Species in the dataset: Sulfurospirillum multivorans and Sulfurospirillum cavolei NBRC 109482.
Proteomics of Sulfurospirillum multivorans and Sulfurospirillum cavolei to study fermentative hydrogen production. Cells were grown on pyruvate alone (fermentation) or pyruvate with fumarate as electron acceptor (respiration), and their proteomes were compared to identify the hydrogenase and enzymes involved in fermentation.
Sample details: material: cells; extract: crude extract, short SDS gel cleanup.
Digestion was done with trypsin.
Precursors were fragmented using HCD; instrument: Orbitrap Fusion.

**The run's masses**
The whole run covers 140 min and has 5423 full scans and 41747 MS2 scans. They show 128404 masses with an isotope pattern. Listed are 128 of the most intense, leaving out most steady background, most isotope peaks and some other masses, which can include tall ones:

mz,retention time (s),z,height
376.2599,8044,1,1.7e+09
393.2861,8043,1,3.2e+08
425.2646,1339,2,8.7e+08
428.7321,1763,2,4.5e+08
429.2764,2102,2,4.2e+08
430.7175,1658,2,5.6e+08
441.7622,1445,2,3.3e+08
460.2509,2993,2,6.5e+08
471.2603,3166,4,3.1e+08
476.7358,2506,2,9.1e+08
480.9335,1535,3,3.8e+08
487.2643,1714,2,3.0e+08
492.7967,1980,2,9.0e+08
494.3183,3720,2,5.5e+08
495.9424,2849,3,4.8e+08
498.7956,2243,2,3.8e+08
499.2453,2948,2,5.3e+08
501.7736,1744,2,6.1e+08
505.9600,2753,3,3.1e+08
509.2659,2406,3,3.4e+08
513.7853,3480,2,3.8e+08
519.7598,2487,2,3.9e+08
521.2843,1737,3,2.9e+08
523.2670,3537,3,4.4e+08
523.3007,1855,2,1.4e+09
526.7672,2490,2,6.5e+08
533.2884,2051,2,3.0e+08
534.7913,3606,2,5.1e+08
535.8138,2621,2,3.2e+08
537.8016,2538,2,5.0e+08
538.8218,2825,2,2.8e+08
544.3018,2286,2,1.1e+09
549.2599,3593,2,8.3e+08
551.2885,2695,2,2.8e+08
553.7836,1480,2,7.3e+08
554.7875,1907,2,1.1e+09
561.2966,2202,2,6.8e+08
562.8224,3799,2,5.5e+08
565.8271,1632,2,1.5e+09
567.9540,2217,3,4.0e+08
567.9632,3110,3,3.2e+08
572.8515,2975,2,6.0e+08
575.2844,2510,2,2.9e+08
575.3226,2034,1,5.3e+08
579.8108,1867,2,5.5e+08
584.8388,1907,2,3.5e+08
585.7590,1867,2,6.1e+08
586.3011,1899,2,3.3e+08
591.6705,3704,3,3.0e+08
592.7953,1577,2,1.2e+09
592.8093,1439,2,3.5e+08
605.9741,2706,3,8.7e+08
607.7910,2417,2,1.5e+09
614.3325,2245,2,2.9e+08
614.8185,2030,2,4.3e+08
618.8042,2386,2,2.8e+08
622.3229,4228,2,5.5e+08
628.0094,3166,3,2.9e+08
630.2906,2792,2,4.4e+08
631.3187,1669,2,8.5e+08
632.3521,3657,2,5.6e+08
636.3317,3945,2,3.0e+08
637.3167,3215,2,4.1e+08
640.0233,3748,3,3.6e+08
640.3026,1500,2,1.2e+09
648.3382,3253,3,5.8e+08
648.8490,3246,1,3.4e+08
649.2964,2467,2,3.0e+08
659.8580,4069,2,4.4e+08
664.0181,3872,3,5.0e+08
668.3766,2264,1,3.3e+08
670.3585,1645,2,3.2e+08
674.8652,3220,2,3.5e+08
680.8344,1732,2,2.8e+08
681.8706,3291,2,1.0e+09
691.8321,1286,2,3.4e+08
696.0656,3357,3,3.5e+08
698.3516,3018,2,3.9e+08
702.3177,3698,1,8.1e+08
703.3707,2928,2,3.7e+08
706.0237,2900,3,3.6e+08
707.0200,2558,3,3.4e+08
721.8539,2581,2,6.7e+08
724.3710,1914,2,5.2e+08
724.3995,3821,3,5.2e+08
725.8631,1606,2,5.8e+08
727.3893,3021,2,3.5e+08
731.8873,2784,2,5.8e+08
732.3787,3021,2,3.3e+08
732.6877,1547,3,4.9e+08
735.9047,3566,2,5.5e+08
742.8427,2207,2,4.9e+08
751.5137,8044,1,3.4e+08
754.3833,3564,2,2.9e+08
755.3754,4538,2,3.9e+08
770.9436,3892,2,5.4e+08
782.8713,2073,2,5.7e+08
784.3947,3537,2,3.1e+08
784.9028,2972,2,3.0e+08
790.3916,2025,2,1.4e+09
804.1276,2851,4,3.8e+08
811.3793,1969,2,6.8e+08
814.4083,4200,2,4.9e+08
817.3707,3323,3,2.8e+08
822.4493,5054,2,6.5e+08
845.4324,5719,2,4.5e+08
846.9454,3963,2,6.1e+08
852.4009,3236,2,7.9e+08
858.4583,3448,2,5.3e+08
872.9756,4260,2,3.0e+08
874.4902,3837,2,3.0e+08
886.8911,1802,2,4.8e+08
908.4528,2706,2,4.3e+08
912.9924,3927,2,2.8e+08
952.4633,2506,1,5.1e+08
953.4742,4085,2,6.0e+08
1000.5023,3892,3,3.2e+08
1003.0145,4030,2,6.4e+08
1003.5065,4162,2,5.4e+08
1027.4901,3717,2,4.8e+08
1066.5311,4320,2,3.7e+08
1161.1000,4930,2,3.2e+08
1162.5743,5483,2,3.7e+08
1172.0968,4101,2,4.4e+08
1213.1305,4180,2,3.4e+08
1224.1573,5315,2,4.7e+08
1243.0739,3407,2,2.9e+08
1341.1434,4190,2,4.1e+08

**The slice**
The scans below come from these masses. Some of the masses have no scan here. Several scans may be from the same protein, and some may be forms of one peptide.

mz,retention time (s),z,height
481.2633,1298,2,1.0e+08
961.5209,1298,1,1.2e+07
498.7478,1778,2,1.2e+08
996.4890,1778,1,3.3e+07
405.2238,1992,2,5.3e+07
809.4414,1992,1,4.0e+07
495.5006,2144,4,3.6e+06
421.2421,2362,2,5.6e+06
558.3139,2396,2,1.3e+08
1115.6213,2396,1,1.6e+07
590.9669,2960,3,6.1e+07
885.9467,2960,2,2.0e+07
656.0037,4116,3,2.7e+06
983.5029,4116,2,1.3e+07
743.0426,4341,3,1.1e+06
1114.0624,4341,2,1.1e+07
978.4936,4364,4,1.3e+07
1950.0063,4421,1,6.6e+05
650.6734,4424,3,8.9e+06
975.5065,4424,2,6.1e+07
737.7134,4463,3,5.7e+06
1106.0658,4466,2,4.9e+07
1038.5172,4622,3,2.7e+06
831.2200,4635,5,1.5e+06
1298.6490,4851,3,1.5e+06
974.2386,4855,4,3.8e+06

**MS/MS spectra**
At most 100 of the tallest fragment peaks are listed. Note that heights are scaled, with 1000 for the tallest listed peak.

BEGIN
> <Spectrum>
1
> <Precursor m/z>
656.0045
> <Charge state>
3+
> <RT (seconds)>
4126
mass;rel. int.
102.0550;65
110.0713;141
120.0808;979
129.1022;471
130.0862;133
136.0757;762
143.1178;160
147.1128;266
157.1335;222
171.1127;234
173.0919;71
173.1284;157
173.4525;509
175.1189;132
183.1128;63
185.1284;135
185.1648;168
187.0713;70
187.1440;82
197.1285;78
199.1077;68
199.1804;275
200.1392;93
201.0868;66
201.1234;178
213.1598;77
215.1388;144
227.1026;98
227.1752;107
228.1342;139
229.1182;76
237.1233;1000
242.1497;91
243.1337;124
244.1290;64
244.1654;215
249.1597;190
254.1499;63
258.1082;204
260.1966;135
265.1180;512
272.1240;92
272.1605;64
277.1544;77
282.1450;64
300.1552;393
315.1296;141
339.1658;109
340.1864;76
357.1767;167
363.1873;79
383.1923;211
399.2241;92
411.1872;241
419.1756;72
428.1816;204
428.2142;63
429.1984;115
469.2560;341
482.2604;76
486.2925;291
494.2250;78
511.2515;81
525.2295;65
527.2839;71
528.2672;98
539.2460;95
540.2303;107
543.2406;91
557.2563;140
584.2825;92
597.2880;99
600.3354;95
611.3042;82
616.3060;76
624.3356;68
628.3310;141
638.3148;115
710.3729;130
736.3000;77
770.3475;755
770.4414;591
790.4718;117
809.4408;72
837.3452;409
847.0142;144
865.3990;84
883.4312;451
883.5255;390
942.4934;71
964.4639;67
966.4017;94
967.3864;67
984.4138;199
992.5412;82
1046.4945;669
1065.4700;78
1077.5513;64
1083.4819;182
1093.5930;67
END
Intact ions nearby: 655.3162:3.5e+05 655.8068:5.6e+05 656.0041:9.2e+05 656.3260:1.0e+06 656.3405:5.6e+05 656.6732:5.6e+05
Putative peptide: TPVM[+15.9949]YNDFVIIGNPELK
Certainty: 99%
From: ABC-type tungstate transport system, periplasmic binding protein (SMUL_2865, A0AA86AQK6)
Peak annotations:
- imm E, 102.0550
- imm F, 120.0808
- y1-H2O, 129.1022
- y1-NH3, 130.0862
- imm Y, 136.0757
- y1, 147.1128
- a2, 171.1127
- b2, 199.1077
- y2, 260.1966
- internal PEL, 340.1864
- y4, 486.2925
- y5, 600.3354
- internal PVM[+15.9949]YND, 736.3000
- y7, 770.4414
- b7, 837.3452
- y8, 883.5255
- b8-H2O, 966.4017
- b8-NH3, 967.3864
- b8, 984.4138
- b9-H2O, 1065.4700
- b9, 1083.4819

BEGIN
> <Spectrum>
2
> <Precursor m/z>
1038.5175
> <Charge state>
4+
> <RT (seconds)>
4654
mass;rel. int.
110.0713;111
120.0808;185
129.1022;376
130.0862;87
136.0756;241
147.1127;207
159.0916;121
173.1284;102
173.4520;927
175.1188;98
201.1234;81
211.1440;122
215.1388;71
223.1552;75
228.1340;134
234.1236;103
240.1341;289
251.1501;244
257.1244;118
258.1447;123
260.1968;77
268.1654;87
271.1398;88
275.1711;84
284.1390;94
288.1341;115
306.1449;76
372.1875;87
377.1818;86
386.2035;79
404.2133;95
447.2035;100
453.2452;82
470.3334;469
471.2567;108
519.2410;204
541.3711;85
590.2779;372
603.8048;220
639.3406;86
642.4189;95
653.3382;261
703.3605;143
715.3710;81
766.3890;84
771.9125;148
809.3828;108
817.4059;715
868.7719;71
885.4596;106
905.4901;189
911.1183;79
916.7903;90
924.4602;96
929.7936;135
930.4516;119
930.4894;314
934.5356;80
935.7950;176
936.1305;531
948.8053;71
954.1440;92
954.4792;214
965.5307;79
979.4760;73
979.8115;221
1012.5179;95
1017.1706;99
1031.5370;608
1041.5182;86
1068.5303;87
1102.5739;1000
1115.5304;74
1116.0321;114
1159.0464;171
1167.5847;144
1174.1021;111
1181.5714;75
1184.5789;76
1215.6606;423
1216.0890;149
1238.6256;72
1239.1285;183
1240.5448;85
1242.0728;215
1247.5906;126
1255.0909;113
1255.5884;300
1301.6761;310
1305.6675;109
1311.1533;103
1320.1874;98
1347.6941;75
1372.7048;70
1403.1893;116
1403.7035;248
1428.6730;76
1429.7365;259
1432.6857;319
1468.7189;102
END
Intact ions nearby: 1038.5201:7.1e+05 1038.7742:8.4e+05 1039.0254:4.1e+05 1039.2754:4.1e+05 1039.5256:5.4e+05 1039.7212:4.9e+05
Putative peptide: EKNVWNAAVGHVPEKQPWYLESGQGMIATINIADEQK
Certainty: 90%
From: ABC-type tungstate transport system, periplasmic binding protein (SMUL_2865, A0AA86AQK6)
Peak annotations:
- imm H, 110.0713
- y1-H2O, 129.1022
- y1-NH3, 130.0862
- imm Y, 136.0756
- y1, 147.1127
- imm W, 159.0916
- internal TI, 215.1388
- internal IN, 228.1340
- b2-H2O, 240.1341
- internal NAA, 257.1244
- b2, 258.1447
- y2, 275.1711
- internal PW, 284.1390
- b3, 372.1875
- y3-H2O, 386.2035
- y3, 404.2133
- internal PWY, 447.2035
- b4-H2O, 453.2452
- b4, 471.2567
- y4, 519.2410
- y5, 590.2779
- b11++, 603.8048
- b12++, 653.3382
- y6, 703.3605
- b14++, 766.3890
- y7, 817.4059
- b16-H2O++, 885.4596
- b24+++, 916.7903
- y8, 930.4894
- b25+++, 935.7950
- b25+++ isotope, 936.1305
- b26+++, 979.4760
- b26+++ isotope, 979.8115
- b9, 1012.5179
- b27+++, 1017.1706
- y9, 1031.5370
- y10, 1102.5739
- b20++, 1174.1021
- y11, 1215.6606
- b21++, 1238.6256
- b21++ isotope, 1239.1285
- b12, 1305.6675
- b25++, 1403.1893
- b26++, 1468.7189

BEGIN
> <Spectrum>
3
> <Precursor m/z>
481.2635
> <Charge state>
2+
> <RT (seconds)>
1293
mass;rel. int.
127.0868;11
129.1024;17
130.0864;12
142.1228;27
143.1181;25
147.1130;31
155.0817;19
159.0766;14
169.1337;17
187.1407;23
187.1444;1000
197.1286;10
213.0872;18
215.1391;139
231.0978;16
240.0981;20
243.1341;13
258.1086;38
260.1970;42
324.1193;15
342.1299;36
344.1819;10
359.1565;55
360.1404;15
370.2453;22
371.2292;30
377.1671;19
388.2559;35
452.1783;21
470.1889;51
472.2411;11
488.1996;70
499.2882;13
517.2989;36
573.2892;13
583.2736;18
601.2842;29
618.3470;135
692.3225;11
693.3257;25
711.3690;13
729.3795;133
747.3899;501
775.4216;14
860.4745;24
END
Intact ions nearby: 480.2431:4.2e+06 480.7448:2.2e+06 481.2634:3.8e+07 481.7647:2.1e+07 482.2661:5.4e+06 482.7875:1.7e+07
Putative peptide: TIETEQIK
Certainty: 99%
From: ABC-type tungstate transport system, periplasmic binding protein (SMUL_2865, A0AA86AQK6)
Peak annotations:
- y1-H2O, 129.1024
- y1-NH3, 130.0864
- y1, 147.1130
- a2, 187.1444
- b2-H2O, 197.1286
- internal ET-H2O, 213.0872
- b2, 215.1391
- internal ET, 231.0978
- internal EQ-H2O, 240.0981
- internal IE, 243.1341
- internal EQ, 258.1086
- y2, 260.1970
- internal ETE-H2O, 342.1299
- b3, 344.1819
- internal TEQ, 359.1565
- internal ETE, 360.1404
- y3-H2O, 370.2453
- y3-NH3, 371.2292
- y3, 388.2559
- internal TEQI, 472.2411
- internal ETEQ, 488.1996
- y4-H2O, 499.2882
- y4, 517.2989
- y5, 618.3470
- y6-H2O, 729.3795
- y6, 747.3899
- y7, 860.4745

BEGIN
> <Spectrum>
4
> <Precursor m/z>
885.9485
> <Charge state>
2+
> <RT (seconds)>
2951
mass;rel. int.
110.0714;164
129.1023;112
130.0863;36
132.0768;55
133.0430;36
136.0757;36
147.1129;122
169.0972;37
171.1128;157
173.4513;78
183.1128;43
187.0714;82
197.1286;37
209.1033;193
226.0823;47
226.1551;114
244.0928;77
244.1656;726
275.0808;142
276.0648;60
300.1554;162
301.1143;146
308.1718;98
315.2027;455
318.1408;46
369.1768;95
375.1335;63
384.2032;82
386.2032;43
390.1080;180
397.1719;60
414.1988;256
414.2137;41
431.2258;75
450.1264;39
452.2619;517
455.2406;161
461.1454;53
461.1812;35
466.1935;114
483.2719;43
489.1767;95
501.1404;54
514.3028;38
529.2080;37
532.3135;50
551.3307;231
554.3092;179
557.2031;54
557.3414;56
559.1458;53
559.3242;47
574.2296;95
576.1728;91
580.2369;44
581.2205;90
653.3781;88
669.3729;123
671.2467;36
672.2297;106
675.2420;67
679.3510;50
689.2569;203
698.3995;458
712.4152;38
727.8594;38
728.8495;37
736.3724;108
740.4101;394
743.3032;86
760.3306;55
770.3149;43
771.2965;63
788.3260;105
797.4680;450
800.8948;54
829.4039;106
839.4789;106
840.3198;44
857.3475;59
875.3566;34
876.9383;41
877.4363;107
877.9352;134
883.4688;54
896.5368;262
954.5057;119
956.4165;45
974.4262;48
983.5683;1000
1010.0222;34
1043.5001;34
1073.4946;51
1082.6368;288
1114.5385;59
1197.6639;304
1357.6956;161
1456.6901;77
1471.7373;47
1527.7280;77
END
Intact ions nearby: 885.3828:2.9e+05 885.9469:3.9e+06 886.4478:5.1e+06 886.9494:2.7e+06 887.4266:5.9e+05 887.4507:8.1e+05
Putative peptide: LGENC[+57.0215]DVSVVFVHAPK
Certainty: 99%
From: ABC-type tungstate transport system, periplasmic binding protein (SMUL_2865, A0AA86AQK6)
Peak annotations:
- imm H, 110.0714
- y1-H2O, 129.1023
- y1-NH3, 130.0863
- imm C(cam), 133.0430
- y1, 147.1129
- internal AP, 169.0972
- b2, 171.1128
- internal GE, 187.0714
- internal HA, 209.1033
- internal EN-H2O, 226.0823
- y2-H2O, 226.1551
- internal EN, 244.0928
- y2, 244.1656
- internal NC[+57.0215], 275.0808
- internal C[+57.0215]D, 276.0648
- b3, 300.1554
- internal GEN, 301.1143
- internal VHA, 308.1718
- y3, 315.2027
- internal C[+57.0215]DV, 375.1335
- internal FVH, 384.2032
- a4, 386.2032
- internal NC[+57.0215]D, 390.1080
- b4-NH3, 397.1719
- b4, 414.1988
- y4, 452.2619
- internal FVHA, 455.2406
- internal GENC[+57.0215], 461.1454
- internal VFVH, 483.2719
- internal NC[+57.0215]DV, 489.1767
- y5, 551.3307
- b5-NH3, 557.2031
- b5, 574.2296
- b6-H2O, 671.2467
- b6-NH3, 672.2297
- y12++, 679.3510
- b6, 689.2569
- y6, 698.3995
- y13-NH3++, 727.8594
- b13++, 728.8495
- y13++, 736.3724
- a7, 760.3306
- b7-H2O, 770.3149
- b7-NH3, 771.2965
- b7, 788.3260
- y7, 797.4680
- y14++, 800.8948
- y15++, 829.4039
- b8-H2O, 857.3475
- b8, 875.3566
- precursor-H2O++, 876.9383
- precursor-NH3++, 877.4363
- precursor-NH3++ isotope, 877.9352
- y8, 896.5368
- b9-H2O, 956.4165
- b9, 974.4262
- y9, 983.5683
- b10, 1073.4946
- y10, 1082.6368
- y11, 1197.6639
- y12, 1357.6956
- b13, 1456.6901
- y13, 1471.7373
- b14, 1527.7280

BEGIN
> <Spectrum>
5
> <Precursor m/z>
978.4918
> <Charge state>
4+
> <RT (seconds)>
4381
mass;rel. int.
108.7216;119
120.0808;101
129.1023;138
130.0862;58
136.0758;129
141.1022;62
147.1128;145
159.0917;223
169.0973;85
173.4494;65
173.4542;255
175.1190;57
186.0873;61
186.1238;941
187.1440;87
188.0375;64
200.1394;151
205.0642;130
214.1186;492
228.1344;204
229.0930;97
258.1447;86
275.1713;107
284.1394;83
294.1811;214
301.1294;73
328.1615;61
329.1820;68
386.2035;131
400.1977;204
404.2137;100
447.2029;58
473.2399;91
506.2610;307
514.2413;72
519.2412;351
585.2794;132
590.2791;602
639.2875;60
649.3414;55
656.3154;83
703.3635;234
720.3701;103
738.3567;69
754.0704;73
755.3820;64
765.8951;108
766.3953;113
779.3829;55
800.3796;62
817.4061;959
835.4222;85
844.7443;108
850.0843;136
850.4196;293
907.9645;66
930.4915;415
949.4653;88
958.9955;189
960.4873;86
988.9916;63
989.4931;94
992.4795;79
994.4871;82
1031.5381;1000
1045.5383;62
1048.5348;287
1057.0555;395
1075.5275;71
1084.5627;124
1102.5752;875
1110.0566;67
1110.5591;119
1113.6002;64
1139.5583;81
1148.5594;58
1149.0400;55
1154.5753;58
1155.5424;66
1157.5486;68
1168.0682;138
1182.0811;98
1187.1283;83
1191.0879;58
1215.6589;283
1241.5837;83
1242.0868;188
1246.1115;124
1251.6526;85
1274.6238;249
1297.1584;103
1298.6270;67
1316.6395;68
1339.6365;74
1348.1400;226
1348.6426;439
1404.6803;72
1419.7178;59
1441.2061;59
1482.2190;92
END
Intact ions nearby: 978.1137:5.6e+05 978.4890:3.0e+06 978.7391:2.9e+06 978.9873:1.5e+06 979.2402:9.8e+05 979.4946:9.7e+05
Putative peptide: NVWNAAVGHVPEKQPWYLESGQGM[+15.9949]IATINIADEQK as its M+1 isotope
Certainty: 99%
From: ABC-type tungstate transport system, periplasmic binding protein (SMUL_2865, A0AA86AQK6)
Peak annotations:
- y1-H2O, 129.1023
- y1-NH3, 130.0862
- imm Y, 136.0758
- y1, 147.1128
- imm W, 159.0917
- internal NA, 186.0873
- a2, 186.1238
- internal IN-CO, 200.1394
- internal GM[+15.9949], 205.0642
- b2, 214.1186
- internal IN, 228.1344
- y2-NH3, 258.1447
- y2, 275.1713
- internal PW, 284.1394
- internal WN, 301.1294
- internal TIN, 329.1820
- y3-H2O, 386.2035
- b3, 400.1977
- y3, 404.2137
- internal PWY, 447.2029
- b4, 514.2413
- y4, 519.2412
- b5, 585.2794
- y5, 590.2791
- b6-NH3, 639.2875
- b6, 656.3154
- y6, 703.3635
- b7-NH3, 738.3567
- b7, 755.3820
- b14++, 765.8951
- b14++ isotope, 766.3953
- y7-NH3, 800.3796
- y7, 817.4061
- b23+++, 850.0843
- b23+++ isotope, 850.4196
- y8, 930.4915
- b9, 949.4653
- b17++, 988.9916
- b17++ isotope, 989.4931
- y9, 1031.5381
- b18++, 1045.5383
- b10, 1048.5348
- y10-H2O, 1084.5627
- y10, 1102.5752
- b19++, 1110.0566
- b19++ isotope, 1110.5591
- b21++, 1182.0811
- y11, 1215.6589
- b22++, 1246.1115
- b12, 1274.6238
- b24-NH3++, 1339.6365
- b24++, 1348.1400
- b24++ isotope, 1348.6426
- b25++, 1404.6803
- y13, 1419.7178
- b27-NH3++, 1482.2190

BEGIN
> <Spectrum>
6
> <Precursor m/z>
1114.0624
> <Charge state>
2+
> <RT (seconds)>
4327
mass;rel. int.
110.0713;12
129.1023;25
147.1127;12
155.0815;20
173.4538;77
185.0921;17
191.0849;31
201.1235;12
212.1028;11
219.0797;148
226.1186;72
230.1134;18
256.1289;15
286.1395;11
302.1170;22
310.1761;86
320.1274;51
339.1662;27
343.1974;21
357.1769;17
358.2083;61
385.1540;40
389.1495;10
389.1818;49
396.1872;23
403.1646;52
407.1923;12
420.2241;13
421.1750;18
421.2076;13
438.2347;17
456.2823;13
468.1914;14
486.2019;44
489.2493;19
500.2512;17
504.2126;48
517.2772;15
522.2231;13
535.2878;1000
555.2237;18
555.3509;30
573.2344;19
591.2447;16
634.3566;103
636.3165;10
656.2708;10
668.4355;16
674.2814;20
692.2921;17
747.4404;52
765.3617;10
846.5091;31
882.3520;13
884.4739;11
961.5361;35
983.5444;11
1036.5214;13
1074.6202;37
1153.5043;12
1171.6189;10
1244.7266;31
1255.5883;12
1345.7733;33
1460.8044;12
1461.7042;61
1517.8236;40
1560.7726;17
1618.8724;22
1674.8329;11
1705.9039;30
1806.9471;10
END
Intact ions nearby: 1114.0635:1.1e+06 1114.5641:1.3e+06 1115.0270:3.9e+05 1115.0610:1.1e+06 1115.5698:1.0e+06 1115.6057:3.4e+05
Putative peptide: M[+15.9949]ATTTSTGDTGLLDVLVPQYK
Certainty: 99%
From: ABC-type tungstate transport system, periplasmic binding protein (SMUL_2865, A0AA86AQK6)
Peak annotations:
- y1-H2O, 129.1023
- y1, 147.1127
- b2-CH4SO, 155.0815
- a2, 191.0849
- b2, 219.0797
- internal PQ, 226.1186
- b3-CH4SO, 256.1289
- b3-H2O, 302.1170
- y2, 310.1761
- b3, 320.1274
- b4-CH4SO, 357.1769
- internal PQY, 389.1818
- b4-H2O, 403.1646
- y3-H2O, 420.2241
- b4, 421.1750
- y3-NH3, 421.2076
- y3, 438.2347
- b5-H2O, 504.2126
- y4-H2O, 517.2772
- b5, 522.2231
- y4, 535.2878
- b6-H2O, 591.2447
- y5, 634.3566
- b7-H2O, 692.2921
- y6, 747.4404
- y7, 846.5091
- b9, 882.3520
- y8, 961.5361
- y9, 1074.6202
- b12, 1153.5043
- y11, 1244.7266
- y12, 1345.7733
- y13, 1460.8044
- y14, 1517.8236
- y15, 1618.8724
- b17-H2O, 1674.8329
- y16, 1705.9039
- y17, 1806.9471

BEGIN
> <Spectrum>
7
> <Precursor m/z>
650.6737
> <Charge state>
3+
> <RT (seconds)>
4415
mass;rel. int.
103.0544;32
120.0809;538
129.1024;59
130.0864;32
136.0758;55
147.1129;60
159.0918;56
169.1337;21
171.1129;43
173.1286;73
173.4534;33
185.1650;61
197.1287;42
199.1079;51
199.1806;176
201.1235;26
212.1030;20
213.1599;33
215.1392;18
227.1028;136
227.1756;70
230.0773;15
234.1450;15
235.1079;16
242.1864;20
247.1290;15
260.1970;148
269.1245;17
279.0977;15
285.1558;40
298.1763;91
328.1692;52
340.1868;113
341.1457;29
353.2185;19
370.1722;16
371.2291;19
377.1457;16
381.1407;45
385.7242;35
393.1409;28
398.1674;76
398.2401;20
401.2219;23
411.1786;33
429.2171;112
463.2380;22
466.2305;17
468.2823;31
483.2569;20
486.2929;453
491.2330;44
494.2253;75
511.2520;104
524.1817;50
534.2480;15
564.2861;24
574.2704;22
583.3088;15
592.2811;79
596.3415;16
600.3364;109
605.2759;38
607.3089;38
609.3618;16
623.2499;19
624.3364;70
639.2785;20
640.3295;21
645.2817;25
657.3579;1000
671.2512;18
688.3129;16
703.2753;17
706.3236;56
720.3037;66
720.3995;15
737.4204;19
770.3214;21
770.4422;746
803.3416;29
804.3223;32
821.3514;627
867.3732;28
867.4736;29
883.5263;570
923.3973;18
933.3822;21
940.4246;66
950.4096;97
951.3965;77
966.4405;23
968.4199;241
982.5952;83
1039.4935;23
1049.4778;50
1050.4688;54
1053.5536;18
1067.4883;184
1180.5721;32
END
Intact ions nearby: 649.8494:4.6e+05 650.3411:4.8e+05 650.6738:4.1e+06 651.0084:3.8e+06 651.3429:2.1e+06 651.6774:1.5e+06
Compared with scan 1, this peptide measures about 15.99 Da lighter. Shared peaks include scan 1's b2, y1, y2, y4, y5, y7 and y8. Moved by the same mass: scan 1's b7 to 821.3514, b8 to 968.4199, b9 to 1067.4883.
Putative peptide: TPVMYNDFVIIGNPELK
Certainty: 99%
From: ABC-type tungstate transport system, periplasmic binding protein (SMUL_2865, A0AA86AQK6)
Peak annotations:
- imm F, 120.0809
- y1-H2O, 129.1024
- y1-NH3, 130.0864
- imm Y, 136.0758
- y1, 147.1129
- internal PV-CO, 169.1337
- a2, 171.1129
- internal VI-CO, 185.1650
- internal PV, 197.1287
- b2, 199.1079
- internal II-CO, 199.1806
- internal NP, 212.1030
- internal VI, 213.1599
- internal PE, 227.1028
- internal II, 227.1756
- internal ND, 230.0773
- y2-H2O, 242.1864
- y2, 260.1970
- internal GNP, 269.1245
- internal IGN, 285.1558
- b3, 298.1763
- internal PVM, 328.1692
- internal PEL, 340.1868
- internal NPE, 341.1457
- y3-H2O, 371.2291
- internal NDF, 377.1457
- y7++, 385.7242
- internal YND, 393.1409
- internal GNPE, 398.1674
- internal IIGN, 398.2401
- a4, 401.2219
- b4, 429.2171
- y4-H2O, 468.2823
- y4, 486.2929
- internal PVMY, 491.2330
- internal MYND, 524.1817
- a5, 564.2861
- b5-H2O, 574.2704
- y5-NH3, 583.3088
- b5, 592.2811
- y5, 600.3364
- internal PVMYN, 605.2759
- y6-NH3, 640.3295
- y6, 657.3579
- b6-H2O, 688.3129
- b6, 706.3236
- internal PVMYND, 720.3037
- y7, 770.4422
- b7-H2O, 803.3416
- b7-NH3, 804.3223
- b7, 821.3514
- y8, 883.5263
- a8, 940.4246
- b8-H2O, 950.4096
- b8-NH3, 951.3965
- b8, 968.4199
- y9, 982.5952
- a9, 1039.4935
- b9-H2O, 1049.4778
- b9-NH3, 1050.4688
- b9, 1067.4883
- b10, 1180.5721

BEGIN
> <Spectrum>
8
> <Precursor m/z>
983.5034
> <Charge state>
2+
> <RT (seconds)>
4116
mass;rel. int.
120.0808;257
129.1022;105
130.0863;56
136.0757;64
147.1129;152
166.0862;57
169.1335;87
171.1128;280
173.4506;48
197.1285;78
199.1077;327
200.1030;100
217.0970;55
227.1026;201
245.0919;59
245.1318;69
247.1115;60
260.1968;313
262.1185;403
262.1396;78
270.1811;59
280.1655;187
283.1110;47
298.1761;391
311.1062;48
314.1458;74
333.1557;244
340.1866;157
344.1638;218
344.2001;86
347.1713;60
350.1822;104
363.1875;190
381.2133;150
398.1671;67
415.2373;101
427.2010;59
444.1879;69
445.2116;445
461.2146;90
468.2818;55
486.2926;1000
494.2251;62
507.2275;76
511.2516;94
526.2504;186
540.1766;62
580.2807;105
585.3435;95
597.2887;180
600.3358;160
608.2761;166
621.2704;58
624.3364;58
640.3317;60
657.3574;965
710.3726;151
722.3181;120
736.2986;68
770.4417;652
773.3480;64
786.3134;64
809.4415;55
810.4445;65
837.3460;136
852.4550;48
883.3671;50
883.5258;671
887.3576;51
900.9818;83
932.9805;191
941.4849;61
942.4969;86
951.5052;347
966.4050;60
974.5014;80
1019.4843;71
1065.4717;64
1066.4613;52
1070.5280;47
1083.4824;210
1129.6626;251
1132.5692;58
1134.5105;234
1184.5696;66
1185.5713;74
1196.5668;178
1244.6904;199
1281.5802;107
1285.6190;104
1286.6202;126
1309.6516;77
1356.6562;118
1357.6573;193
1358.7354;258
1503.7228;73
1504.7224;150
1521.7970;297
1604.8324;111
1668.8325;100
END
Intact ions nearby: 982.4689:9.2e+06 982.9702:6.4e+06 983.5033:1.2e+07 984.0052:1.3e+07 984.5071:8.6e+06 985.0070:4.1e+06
The same neutral mass as scan 1, in a different charge state and at about the same time. Shared peaks include scan 1's b7, b9, y1, y2, y4, y5, y7 and y8.
Putative peptide: TPVM[+15.9949]YNDFVIIGNPELK
Certainty: 99%
From: ABC-type tungstate transport system, periplasmic binding protein (SMUL_2865, A0AA86AQK6)
Peak annotations:
- imm F, 120.0808
- y1-H2O, 129.1022
- y1-NH3, 130.0863
- imm Y, 136.0757
- y1, 147.1129
- internal PV-CO, 169.1335
- a2, 171.1128
- internal PV, 197.1285
- b2, 199.1077
- internal PE, 227.1026
- internal VM[+15.9949], 247.1115
- y2, 260.1968
- a3, 270.1811
- b3-H2O, 280.1655
- internal M[+15.9949]Y-CO, 283.1110
- b3, 298.1761
- internal M[+15.9949]Y, 311.1062
- internal PEL, 340.1866
- internal PVM[+15.9949], 344.1638
- b4-CH4SO, 381.2133
- internal GNPE, 398.1671
- b4-H2O, 427.2010
- b4, 445.2116
- y4-H2O, 468.2818
- y4, 486.2926
- internal PVM[+15.9949]Y, 507.2275
- internal M[+15.9949]YND, 540.1766
- a5, 580.2807
- y5, 600.3358
- b5, 608.2761
- internal PVM[+15.9949]YN, 621.2704
- y6-NH3, 640.3317
- y6, 657.3574
- b6, 722.3181
- internal PVM[+15.9949]YND, 736.2986
- y7, 770.4417
- b7-CH4SO, 773.3480
- b7, 837.3460
- y8, 883.5258
- y16-CH4SO++, 900.9818
- y16++, 932.9805
- precursor-CH4SO++, 951.5052
- b8-H2O, 966.4050
- precursor-H2O++, 974.5014
- b9-CH4SO, 1019.4843
- b9-H2O, 1065.4717
- b9-NH3, 1066.4613
- b9, 1083.4824
- y10, 1129.6626
- b10-CH4SO, 1132.5692
- b10, 1196.5668
- y11, 1244.6904
- b11, 1309.6516
- y12, 1358.7354
- y13, 1521.7970
- y14-CH4SO, 1604.8324
- y14, 1668.8325
Likely also present: FNAQFATNEMVLAYTDK/2 at m/z 981.97, with b2 262.1185, y2 262.1396, b3 333.1557, y3 363.1875, b4 461.2146, y4 526.2504, y5 597.2887, y6 710.3726, y7 809.4415

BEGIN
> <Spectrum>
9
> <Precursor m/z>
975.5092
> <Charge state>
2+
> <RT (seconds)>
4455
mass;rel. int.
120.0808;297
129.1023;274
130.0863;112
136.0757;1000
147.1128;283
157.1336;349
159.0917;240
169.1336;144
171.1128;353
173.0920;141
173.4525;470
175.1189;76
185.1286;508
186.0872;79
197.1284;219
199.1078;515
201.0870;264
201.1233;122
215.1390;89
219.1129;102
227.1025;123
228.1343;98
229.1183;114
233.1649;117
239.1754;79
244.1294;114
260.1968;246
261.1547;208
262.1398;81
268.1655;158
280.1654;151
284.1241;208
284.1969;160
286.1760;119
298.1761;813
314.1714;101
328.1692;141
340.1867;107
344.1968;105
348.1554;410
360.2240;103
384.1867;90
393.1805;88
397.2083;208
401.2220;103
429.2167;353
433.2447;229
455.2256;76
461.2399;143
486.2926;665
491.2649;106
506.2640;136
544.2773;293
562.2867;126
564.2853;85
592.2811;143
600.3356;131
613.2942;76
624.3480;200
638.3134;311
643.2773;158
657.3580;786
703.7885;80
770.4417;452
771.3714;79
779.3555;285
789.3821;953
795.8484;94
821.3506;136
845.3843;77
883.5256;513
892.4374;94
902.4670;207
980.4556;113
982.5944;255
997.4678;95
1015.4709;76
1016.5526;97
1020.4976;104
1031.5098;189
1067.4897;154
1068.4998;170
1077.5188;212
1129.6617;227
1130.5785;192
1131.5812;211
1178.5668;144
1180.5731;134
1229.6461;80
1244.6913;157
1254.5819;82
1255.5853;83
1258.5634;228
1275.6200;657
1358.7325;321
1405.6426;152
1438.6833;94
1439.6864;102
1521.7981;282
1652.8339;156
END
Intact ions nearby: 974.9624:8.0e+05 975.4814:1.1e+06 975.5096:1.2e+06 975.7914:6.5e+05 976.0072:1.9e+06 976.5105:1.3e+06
Same neutral mass as scan 7, at another charge. Shared peaks include scan 7's y1, y2, y4, y5, y6, y7, y8 and y9.
Putative peptide: TPVMYNDFVIIGNPELK
Certainty: 99%
From: ABC-type tungstate transport system, periplasmic binding protein (SMUL_2865, A0AA86AQK6)
Peak annotations:
- imm F, 120.0808
- y1-H2O, 129.1023
- y1-NH3, 130.0863
- imm Y, 136.0757
- y1, 147.1128
- internal PV-CO, 169.1336
- a2, 171.1128
- internal PV, 197.1284
- b2, 199.1078
- internal PE, 227.1025
- y2, 260.1968
- b3-H2O, 280.1654
- internal IIG, 284.1969
- b3, 298.1761
- internal PVM, 328.1692
- internal PEL, 340.1867
- a4, 401.2220
- b4, 429.2167
- y4, 486.2926
- a5, 564.2853
- b5, 592.2811
- y5, 600.3356
- y6, 657.3580
- y7, 770.4417
- b7, 821.3506
- y8, 883.5256
- y9, 982.5944
- b9, 1067.4897
- b9 isotope, 1068.4998
- y10, 1129.6617
- b10, 1180.5731
- y11, 1244.6913
- y12, 1358.7325
- y13, 1521.7981
- y14, 1652.8339

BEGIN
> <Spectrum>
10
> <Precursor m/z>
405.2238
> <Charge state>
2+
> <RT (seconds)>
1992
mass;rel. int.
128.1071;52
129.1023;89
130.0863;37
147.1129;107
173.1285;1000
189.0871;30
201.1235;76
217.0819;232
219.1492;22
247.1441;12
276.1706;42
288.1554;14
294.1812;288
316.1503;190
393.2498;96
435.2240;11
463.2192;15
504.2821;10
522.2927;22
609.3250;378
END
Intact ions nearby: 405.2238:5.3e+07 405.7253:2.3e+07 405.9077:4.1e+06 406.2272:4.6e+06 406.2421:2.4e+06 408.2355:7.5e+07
Putative peptide: SISEVFK
Certainty: 99%
From: ABC-type tungstate transport system, periplasmic binding protein (SMUL_2865, A0AA86AQK6)
Peak annotations:
- y1-H2O, 129.1023
- y1-NH3, 130.0863
- y1, 147.1129
- a2, 173.1285
- internal SE-CO, 189.0871
- b2, 201.1235
- internal SE, 217.0819
- internal VF-CO, 219.1492
- internal VF, 247.1441
- y2-H2O, 276.1706
- b3, 288.1554
- y2, 294.1812
- internal SEV, 316.1503
- y3, 393.2498
- internal SEVF, 463.2192
- y4-H2O, 504.2821
- y4, 522.2927
- y5, 609.3250

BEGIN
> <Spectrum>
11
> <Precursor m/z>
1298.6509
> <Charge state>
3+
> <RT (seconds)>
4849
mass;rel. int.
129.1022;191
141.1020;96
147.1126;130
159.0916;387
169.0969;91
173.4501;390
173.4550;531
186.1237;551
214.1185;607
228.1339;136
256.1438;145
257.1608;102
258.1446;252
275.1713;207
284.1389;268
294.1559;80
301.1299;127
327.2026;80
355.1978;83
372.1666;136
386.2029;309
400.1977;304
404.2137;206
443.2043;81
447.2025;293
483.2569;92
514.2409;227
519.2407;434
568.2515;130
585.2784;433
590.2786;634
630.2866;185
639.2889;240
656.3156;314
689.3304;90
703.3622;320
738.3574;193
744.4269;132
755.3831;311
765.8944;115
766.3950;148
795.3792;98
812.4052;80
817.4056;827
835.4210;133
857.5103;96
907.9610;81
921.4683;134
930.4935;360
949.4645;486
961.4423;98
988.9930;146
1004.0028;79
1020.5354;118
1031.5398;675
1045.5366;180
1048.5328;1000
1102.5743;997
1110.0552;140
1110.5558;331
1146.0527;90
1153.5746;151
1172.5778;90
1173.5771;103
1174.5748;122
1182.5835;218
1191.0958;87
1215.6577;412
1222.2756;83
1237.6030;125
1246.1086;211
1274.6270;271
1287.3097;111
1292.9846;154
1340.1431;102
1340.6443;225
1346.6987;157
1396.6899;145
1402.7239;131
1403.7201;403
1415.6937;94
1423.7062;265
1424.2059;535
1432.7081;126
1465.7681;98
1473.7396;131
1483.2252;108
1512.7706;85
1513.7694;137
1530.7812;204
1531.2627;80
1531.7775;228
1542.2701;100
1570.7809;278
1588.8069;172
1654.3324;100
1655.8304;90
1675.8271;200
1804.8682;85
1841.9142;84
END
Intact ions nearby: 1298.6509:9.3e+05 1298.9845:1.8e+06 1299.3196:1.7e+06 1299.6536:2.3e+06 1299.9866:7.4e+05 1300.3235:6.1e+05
Relative to scan 2, this peptide measures about 257.11 Da lighter. The peaks in common include scan 2's y4, y5, y6, y7, y8, y9, y10 and y11. Moved by the same mass, divided by the ion's charge: that scan's b20++ to 1045.5366 (b18++ here), b21++ to 1110.0552 (b19++ here), b26++ to 1340.1431 (b24++ here).
Putative peptide: NVWNAAVGHVPEKQPWYLESGQGMIATINIADEQK
Certainty: 99%
From: ABC-type tungstate transport system, periplasmic binding protein (SMUL_2865, A0AA86AQK6)
Peak annotations:
- y1-H2O, 129.1022
- y1, 147.1126
- imm W, 159.0916
- a2, 186.1237
- b2, 214.1185
- internal IN, 228.1339
- internal PW-CO, 256.1438
- y2-H2O, 257.1608
- y2-NH3, 258.1446
- y2, 275.1713
- internal PW, 284.1389
- internal VGH, 294.1559
- internal WN, 301.1299
- internal PEK, 355.1978
- internal WNA, 372.1666
- y3-H2O, 386.2029
- b3, 400.1977
- y3, 404.2137
- internal WNAA, 443.2043
- internal PWY, 447.2025
- internal PEKQ, 483.2569
- b4, 514.2409
- y4, 519.2407
- b5-NH3, 568.2515
- b5, 585.2784
- y5, 590.2786
- b6-NH3, 639.2889
- b6, 656.3156
- internal PWYLE, 689.3304
- y6, 703.3622
- b7-NH3, 738.3574
- b7, 755.3831
- b14++, 765.8944
- y14++, 766.3950
- b8-NH3, 795.3792
- b8, 812.4052
- y7, 817.4056
- a9, 921.4683
- y8, 930.4935
- b9, 949.4645
- b17++, 988.9930
- a10, 1020.5354
- y9, 1031.5398
- b18++, 1045.5366
- b10, 1048.5328
- y10, 1102.5743
- b19++, 1110.0552
- b19++ isotope, 1110.5558
- b20++, 1153.5746
- b21-NH3++, 1173.5771
- y21++, 1182.5835
- y11, 1215.6577
- b22-NH3++, 1237.6030
- b22++, 1246.1086
- b12, 1274.6270
- b24++, 1340.1431
- b24++ isotope, 1340.6443
- y12, 1346.6987
- b25++, 1396.6899
- b13, 1402.7239
- y13, 1403.7201
- y25++, 1423.7062
- y25++ isotope, 1424.2059
- b14-H2O, 1512.7706
- b14-H2O isotope, 1513.7694
- b14, 1530.7812
- y14, 1531.7775
- y15-H2O, 1570.7809
- y15, 1588.8069
- y16, 1675.8271
- y17, 1804.8682

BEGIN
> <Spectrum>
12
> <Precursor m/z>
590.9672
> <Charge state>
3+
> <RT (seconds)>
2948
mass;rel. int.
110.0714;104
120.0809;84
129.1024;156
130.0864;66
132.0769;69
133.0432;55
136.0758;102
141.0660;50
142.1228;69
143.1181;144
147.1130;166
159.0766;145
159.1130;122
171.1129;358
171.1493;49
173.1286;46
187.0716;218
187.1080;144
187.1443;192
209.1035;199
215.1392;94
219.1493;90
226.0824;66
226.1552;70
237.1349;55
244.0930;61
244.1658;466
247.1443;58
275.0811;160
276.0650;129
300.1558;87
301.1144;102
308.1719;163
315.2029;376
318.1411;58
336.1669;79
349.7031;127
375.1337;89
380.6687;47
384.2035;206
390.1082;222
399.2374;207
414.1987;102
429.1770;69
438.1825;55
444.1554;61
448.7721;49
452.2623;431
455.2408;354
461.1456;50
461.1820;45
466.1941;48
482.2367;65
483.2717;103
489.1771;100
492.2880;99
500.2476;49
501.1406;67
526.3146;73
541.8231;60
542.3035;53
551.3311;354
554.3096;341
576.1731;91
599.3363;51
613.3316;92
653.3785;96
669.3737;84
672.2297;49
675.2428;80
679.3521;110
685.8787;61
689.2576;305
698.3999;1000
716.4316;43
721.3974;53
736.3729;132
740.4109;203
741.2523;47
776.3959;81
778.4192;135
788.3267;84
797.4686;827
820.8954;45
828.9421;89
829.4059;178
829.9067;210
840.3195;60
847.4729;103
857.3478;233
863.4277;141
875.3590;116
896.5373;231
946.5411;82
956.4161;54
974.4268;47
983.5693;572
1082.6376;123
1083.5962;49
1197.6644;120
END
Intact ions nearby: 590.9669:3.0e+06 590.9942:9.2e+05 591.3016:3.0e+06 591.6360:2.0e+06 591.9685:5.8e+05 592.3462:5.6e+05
The same neutral mass as scan 4, in a different charge state and at about the same time. Shared peaks include that scan's y7, y8, y9, y10, y11, y12++, y13++ and y15++.
Putative peptide: LGENC[+57.0215]DVSVVFVHAPK
Certainty: 99%
From: ABC-type tungstate transport system, periplasmic binding protein (SMUL_2865, A0AA86AQK6)
Peak annotations:
- imm H, 110.0714
- imm F, 120.0809
- y1-H2O, 129.1024
- y1-NH3, 130.0864
- imm C(cam), 133.0432
- a2, 143.1181
- y1, 147.1130
- internal GE-CO, 159.0766
- internal VS-CO, 159.1130
- b2, 171.1129
- internal GE, 187.0716
- internal VS, 187.1080
- internal HA, 209.1035
- internal VF-CO, 219.1493
- internal EN-H2O, 226.0824
- y2-H2O, 226.1552
- internal VH, 237.1349
- internal EN, 244.0930
- y2, 244.1658
- internal VF, 247.1443
- internal NC[+57.0215], 275.0811
- internal C[+57.0215]D, 276.0650
- b3, 300.1558
- internal GEN, 301.1144
- internal VHA, 308.1719
- y3, 315.2029
- y6++, 349.7031
- internal C[+57.0215]DV, 375.1337
- internal FVH, 384.2035
- internal NC[+57.0215]D, 390.1082
- y7++, 399.2374
- b4, 414.1987
- y8++, 448.7721
- y4, 452.2623
- internal FVHA, 455.2408
- internal GENC[+57.0215], 461.1456
- internal VFVH, 483.2717
- internal NC[+57.0215]DV, 489.1771
- y9++, 492.2880
- y10++, 541.8231
- y5, 551.3311
- y11++, 599.3363
- b6-NH3, 672.2297
- y12++, 679.3521
- b6, 689.2576
- y6, 698.3999
- y13++, 736.3729
- b7, 788.3267
- y7, 797.4686
- y15-NH3++, 820.8954
- y15++, 829.4059
- y15++ isotope, 829.9067
- b8-H2O, 857.3478
- b8, 875.3590
- y8, 896.5373
- b9-H2O, 956.4161
- b9, 974.4268
- y9, 983.5693
- y10, 1082.6376
- y11, 1197.6644

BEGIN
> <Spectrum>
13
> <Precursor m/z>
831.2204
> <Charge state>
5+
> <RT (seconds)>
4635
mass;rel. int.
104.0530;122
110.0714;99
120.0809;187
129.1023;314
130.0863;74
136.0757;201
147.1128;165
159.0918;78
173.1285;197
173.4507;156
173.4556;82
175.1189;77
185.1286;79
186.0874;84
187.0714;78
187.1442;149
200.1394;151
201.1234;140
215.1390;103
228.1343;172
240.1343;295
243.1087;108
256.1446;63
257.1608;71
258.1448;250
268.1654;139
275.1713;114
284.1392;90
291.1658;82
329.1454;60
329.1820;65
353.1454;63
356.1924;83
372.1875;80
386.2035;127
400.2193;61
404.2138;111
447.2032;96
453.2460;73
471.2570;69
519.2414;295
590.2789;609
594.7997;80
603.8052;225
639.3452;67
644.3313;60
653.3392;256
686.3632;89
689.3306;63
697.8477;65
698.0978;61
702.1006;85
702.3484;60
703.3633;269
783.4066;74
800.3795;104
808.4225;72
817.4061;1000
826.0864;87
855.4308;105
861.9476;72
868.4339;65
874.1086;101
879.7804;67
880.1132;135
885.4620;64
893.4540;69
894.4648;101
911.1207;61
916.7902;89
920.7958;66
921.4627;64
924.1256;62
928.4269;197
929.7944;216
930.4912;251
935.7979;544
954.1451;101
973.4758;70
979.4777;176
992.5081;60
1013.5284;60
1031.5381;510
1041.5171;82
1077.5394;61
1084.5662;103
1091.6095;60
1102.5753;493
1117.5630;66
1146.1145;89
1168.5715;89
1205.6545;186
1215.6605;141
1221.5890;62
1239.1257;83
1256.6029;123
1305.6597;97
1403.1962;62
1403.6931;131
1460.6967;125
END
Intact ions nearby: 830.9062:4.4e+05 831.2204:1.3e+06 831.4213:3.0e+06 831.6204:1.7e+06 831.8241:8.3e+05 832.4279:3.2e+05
Putative peptide: EKNVWNAAVGHVPEKQPWYLESGQGMIATINIADEQK as its M+1 isotope
Certainty: 98%
From: ABC-type tungstate transport system, periplasmic binding protein (SMUL_2865, A0AA86AQK6)
Peak annotations:
- imm M, 104.0530
- imm H, 110.0714
- y1-H2O, 129.1023
- y1-NH3, 130.0863
- imm Y, 136.0757
- y1, 147.1128
- imm W, 159.0918
- internal IA, 185.1286
- internal NA, 186.0874
- internal AD, 187.0714
- internal TI-CO, 187.1442
- internal IN-CO, 200.1394
- internal TI, 215.1390
- internal IN, 228.1343
- b2-H2O, 240.1343
- internal GQG, 243.1087
- internal PW-CO, 256.1446
- y2-H2O, 257.1608
- b2, 258.1448
- y2, 275.1713
- internal PW, 284.1392
- internal TIN, 329.1820
- internal NAAV, 356.1924
- b3, 372.1875
- y3-H2O, 386.2035
- internal ATIN, 400.2193
- y3, 404.2138
- internal PWY, 447.2032
- b4-H2O, 453.2460
- b4, 471.2570
- y4, 519.2414
- y5, 590.2789
- b11-H2O++, 594.7997
- b11++, 603.8052
- b12-H2O++, 644.3313
- b12++, 653.3392
- internal PWYLE, 689.3306
- y6, 703.3633
- y7-NH3, 800.3795
- y7, 817.4061
- b21+++, 826.0864
- b23+++, 874.1086
- b16-H2O++, 885.4620
- b16++, 894.4648
- b24+++, 916.7902
- y8, 930.4912
- b25+++, 935.7979
- b26+++, 979.4777
- y9-H2O, 1013.5284
- y9, 1031.5381
- y10-H2O, 1084.5662
- y10, 1102.5753
- b19++, 1117.5630
- y11, 1215.6605
- b12, 1305.6597
- b25++, 1403.1962
- b25++ isotope, 1403.6931

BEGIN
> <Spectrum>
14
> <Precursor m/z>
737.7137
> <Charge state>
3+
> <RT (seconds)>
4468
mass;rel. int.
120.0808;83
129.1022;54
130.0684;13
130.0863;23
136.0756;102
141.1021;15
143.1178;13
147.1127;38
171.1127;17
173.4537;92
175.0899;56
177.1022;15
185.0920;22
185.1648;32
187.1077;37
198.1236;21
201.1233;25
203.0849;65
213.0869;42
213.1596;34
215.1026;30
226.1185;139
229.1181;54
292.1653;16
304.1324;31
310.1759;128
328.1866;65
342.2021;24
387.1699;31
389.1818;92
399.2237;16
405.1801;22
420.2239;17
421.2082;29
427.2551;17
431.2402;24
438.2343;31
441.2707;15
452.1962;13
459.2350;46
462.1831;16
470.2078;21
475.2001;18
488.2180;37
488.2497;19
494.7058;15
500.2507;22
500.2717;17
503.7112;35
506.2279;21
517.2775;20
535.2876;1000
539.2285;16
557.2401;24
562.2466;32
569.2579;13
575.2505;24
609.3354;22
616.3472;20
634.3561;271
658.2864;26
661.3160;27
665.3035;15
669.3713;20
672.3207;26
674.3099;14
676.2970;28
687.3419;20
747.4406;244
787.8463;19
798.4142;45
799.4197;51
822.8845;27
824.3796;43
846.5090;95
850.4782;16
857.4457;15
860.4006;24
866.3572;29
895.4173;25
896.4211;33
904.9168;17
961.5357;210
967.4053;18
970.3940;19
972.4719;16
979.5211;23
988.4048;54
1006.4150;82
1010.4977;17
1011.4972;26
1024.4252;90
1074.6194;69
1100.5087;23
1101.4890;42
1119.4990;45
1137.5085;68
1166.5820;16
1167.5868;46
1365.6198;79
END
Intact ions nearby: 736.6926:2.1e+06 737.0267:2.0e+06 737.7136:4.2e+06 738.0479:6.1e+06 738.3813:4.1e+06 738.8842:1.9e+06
Compared with scan 6, the neutral mass is about 15.99 Da lighter. Shared peaks include scan 6's y2, y3, y4, y5, y6, y7, y8 and y9. Shifted by that mass: that scan's b2 to 203.0849, b3 to 304.1324, b4 to 405.1801, b5 to 506.2279, b9 to 866.3572.
Putative peptide: MATTTSTGDTGLLDVLVPQYK
Certainty: 99%
From: ABC-type tungstate transport system, periplasmic binding protein (SMUL_2865, A0AA86AQK6)
Peak annotations:
- y1-H2O, 129.1022
- y1-NH3, 130.0863
- imm Y, 136.0756
- internal GL-CO, 143.1178
- y1, 147.1127
- internal GL, 171.1127
- a2, 175.0899
- internal VL-CO, 185.1648
- internal DV-CO, 187.1077
- internal PQ-CO, 198.1236
- internal LD-CO, 201.1233
- b2, 203.0849
- internal VL, 213.1596
- internal DV, 215.1026
- internal PQ, 226.1185
- internal LD, 229.1181
- y2-H2O, 292.1653
- b3, 304.1324
- y2, 310.1759
- internal LDV, 328.1866
- internal LLD, 342.2021
- b4-H2O, 387.1699
- internal PQY, 389.1818
- internal GLLD, 399.2237
- b4, 405.1801
- y3-H2O, 420.2239
- y3-NH3, 421.2082
- internal DVLV, 427.2551
- y3, 438.2343
- internal LLDV, 441.2707
- b5-H2O, 488.2180
- internal VPQY, 488.2497
- b5, 506.2279
- y4-H2O, 517.2775
- y4, 535.2876
- b6-H2O, 575.2505
- y5, 634.3561
- b7-H2O, 676.2970
- y6, 747.4406
- y7, 846.5090
- b9, 866.3572
- y8, 961.5357
- b10, 967.4053
- b11-H2O, 1006.4150
- b11, 1024.4252
- y9, 1074.6194
- b12-H2O, 1119.4990
- b12, 1137.5085
- b14, 1365.6198

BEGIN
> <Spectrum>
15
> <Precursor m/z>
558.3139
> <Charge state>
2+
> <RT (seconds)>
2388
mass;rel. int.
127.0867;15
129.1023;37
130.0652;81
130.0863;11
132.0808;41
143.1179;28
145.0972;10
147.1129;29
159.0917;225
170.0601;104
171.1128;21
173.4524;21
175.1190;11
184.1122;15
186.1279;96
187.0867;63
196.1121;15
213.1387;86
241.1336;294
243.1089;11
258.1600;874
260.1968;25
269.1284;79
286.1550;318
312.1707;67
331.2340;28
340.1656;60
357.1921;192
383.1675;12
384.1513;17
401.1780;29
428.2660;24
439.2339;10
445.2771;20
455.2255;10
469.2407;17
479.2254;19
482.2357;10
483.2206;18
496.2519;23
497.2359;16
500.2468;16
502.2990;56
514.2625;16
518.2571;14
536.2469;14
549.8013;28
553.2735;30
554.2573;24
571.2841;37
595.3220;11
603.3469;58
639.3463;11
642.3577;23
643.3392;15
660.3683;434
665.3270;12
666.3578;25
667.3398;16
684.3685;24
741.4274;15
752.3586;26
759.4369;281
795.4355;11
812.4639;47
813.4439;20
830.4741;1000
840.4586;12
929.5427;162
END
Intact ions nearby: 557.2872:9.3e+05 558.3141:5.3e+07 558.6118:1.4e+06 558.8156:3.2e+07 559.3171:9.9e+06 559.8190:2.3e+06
Putative peptide: WVAVGTGNALK
Certainty: 99%
From: ABC-type tungstate transport system, periplasmic binding protein (SMUL_2865, A0AA86AQK6)
Peak annotations:
- y1-H2O, 129.1023
- y1-NH3, 130.0863
- internal VA-CO, 143.1179
- y1, 147.1129
- imm W, 159.0917
- internal VA, 171.1128
- internal GNA, 243.1089
- a2, 258.1600
- y2, 260.1968
- b2, 286.1550
- y3, 331.2340
- b3, 357.1921
- y4, 445.2771
- y5, 502.2990
- precursor-NH3++, 549.8013
- y6, 603.3469
- y7-H2O, 642.3577
- y7-NH3, 643.3392
- y7, 660.3683
- y8-H2O, 741.4274
- y8, 759.4369
- y9-H2O, 812.4639
- y9-NH3, 813.4439
- y9, 830.4741
- y10, 929.5427

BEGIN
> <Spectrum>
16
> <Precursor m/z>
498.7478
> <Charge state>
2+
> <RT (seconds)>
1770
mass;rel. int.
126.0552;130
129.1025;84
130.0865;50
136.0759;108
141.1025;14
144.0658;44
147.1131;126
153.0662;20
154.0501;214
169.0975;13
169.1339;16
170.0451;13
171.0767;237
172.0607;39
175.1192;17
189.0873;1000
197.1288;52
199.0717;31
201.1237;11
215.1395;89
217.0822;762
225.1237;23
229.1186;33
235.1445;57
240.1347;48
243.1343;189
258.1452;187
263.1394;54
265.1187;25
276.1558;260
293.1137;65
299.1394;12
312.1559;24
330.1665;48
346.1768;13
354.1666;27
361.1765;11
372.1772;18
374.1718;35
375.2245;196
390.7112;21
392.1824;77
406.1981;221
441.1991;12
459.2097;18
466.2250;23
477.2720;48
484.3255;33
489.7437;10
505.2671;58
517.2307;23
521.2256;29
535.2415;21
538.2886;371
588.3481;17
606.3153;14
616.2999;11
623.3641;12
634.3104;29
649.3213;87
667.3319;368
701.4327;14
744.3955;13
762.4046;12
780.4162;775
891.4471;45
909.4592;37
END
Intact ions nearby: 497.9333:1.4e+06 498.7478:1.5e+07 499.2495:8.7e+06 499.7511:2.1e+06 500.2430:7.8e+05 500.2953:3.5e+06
Putative peptide: SELEYVEK
Certainty: 99%
From: ABC-type tungstate transport system, periplasmic binding protein (SMUL_2865, A0AA86AQK6)
Peak annotations:
- y1-H2O, 129.1025
- y1-NH3, 130.0865
- imm Y, 136.0759
- y1, 147.1131
- a2, 189.0873
- b2-H2O, 199.0717
- internal VE-CO, 201.1237
- internal EL-CO, 215.1395
- b2, 217.0822
- internal EL-H2O, 225.1237
- internal VE, 229.1186
- internal YV-CO, 235.1445
- internal EL, 243.1343
- y2-H2O, 258.1452
- internal YV, 263.1394
- internal EY-CO, 265.1187
- y2, 276.1558
- internal EY, 293.1137
- b3-H2O, 312.1559
- b3, 330.1665
- internal ELE-H2O, 354.1666
- internal ELE, 372.1772
- internal EYV-H2O, 374.1718
- y3, 375.2245
- y6++, 390.7112
- internal EYV, 392.1824
- internal LEY, 406.1981
- b4-H2O, 441.1991
- b4, 459.2097
- precursor-H2O++, 489.7437
- internal LEYV, 505.2671
- internal EYVE, 521.2256
- internal ELEY, 535.2415
- y4, 538.2886
- y5-H2O, 649.3213
- y5, 667.3319
- y6-H2O, 762.4046
- y6, 780.4162
- y7-H2O, 891.4471
- y7, 909.4592

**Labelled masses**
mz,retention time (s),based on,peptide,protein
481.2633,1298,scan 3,TIETEQIK,"ABC-type tungstate transport system, periplasmic binding protein (A0AA86AQK6)"
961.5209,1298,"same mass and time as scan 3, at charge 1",TIETEQIK,"ABC-type tungstate transport system, periplasmic binding protein (A0AA86AQK6)"
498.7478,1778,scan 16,SELEYVEK,"ABC-type tungstate transport system, periplasmic binding protein (A0AA86AQK6)"
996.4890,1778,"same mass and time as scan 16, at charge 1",SELEYVEK,"ABC-type tungstate transport system, periplasmic binding protein (A0AA86AQK6)"
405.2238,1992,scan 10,SISEVFK,"ABC-type tungstate transport system, periplasmic binding protein (A0AA86AQK6)"
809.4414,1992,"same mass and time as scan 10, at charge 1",SISEVFK,"ABC-type tungstate transport system, periplasmic binding protein (A0AA86AQK6)"
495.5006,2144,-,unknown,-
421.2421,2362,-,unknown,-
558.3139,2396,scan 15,WVAVGTGNALK,"ABC-type tungstate transport system, periplasmic binding protein (A0AA86AQK6)"
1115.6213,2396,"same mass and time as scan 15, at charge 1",WVAVGTGNALK,"ABC-type tungstate transport system, periplasmic binding protein (A0AA86AQK6)"
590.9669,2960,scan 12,LGENC[+57.0215]DVSVVFVHAPK,"ABC-type tungstate transport system, periplasmic binding protein (A0AA86AQK6)"
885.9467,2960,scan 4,LGENC[+57.0215]DVSVVFVHAPK,"ABC-type tungstate transport system, periplasmic binding protein (A0AA86AQK6)"
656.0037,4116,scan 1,TPVM[+15.9949]YNDFVIIGNPELK,"ABC-type tungstate transport system, periplasmic binding protein (A0AA86AQK6)"
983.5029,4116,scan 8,TPVM[+15.9949]YNDFVIIGNPELK,"ABC-type tungstate transport system, periplasmic binding protein (A0AA86AQK6)"
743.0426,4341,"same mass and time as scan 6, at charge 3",M[+15.9949]ATTTSTGDTGLLDVLVPQYK,"ABC-type tungstate transport system, periplasmic binding protein (A0AA86AQK6)"
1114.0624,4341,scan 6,M[+15.9949]ATTTSTGDTGLLDVLVPQYK,"ABC-type tungstate transport system, periplasmic binding protein (A0AA86AQK6)"
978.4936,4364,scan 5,NVWNAAVGHVPEKQPWYLESGQGM[+15.9949]IATINIADEQK as its M+1 isotope,"ABC-type tungstate transport system, periplasmic binding protein (A0AA86AQK6)"
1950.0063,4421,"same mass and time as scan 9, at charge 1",TPVMYNDFVIIGNPELK,"ABC-type tungstate transport system, periplasmic binding protein (A0AA86AQK6)"
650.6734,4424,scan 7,TPVMYNDFVIIGNPELK,"ABC-type tungstate transport system, periplasmic binding protein (A0AA86AQK6)"
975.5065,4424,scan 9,TPVMYNDFVIIGNPELK,"ABC-type tungstate transport system, periplasmic binding protein (A0AA86AQK6)"
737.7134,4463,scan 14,MATTTSTGDTGLLDVLVPQYK,"ABC-type tungstate transport system, periplasmic binding protein (A0AA86AQK6)"
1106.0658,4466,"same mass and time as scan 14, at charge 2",MATTTSTGDTGLLDVLVPQYK,"ABC-type tungstate transport system, periplasmic binding protein (A0AA86AQK6)"
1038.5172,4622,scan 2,EKNVWNAAVGHVPEKQPWYLESGQGMIATINIADEQK,"ABC-type tungstate transport system, periplasmic binding protein (A0AA86AQK6)"
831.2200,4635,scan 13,EKNVWNAAVGHVPEKQPWYLESGQGMIATINIADEQK as its M+1 isotope,"ABC-type tungstate transport system, periplasmic binding protein (A0AA86AQK6)"
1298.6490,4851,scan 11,NVWNAAVGHVPEKQPWYLESGQGMIATINIADEQK,"ABC-type tungstate transport system, periplasmic binding protein (A0AA86AQK6)"
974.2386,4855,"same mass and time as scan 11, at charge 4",NVWNAAVGHVPEKQPWYLESGQGMIATINIADEQK,"ABC-type tungstate transport system, periplasmic binding protein (A0AA86AQK6)"

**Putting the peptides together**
- Scans 1, 2, 3, 4, 5, 6, 7, 8, 9, 10, 11, 12, 13, 14, 15 and 16: 9 peptides of ABC-type tungstate transport system, periplasmic binding protein (SMUL_2865, A0AA86AQK6). These scans cover residues 30-50, 59-93, 100-116, 123-137 and 151-187 of its 277 residues.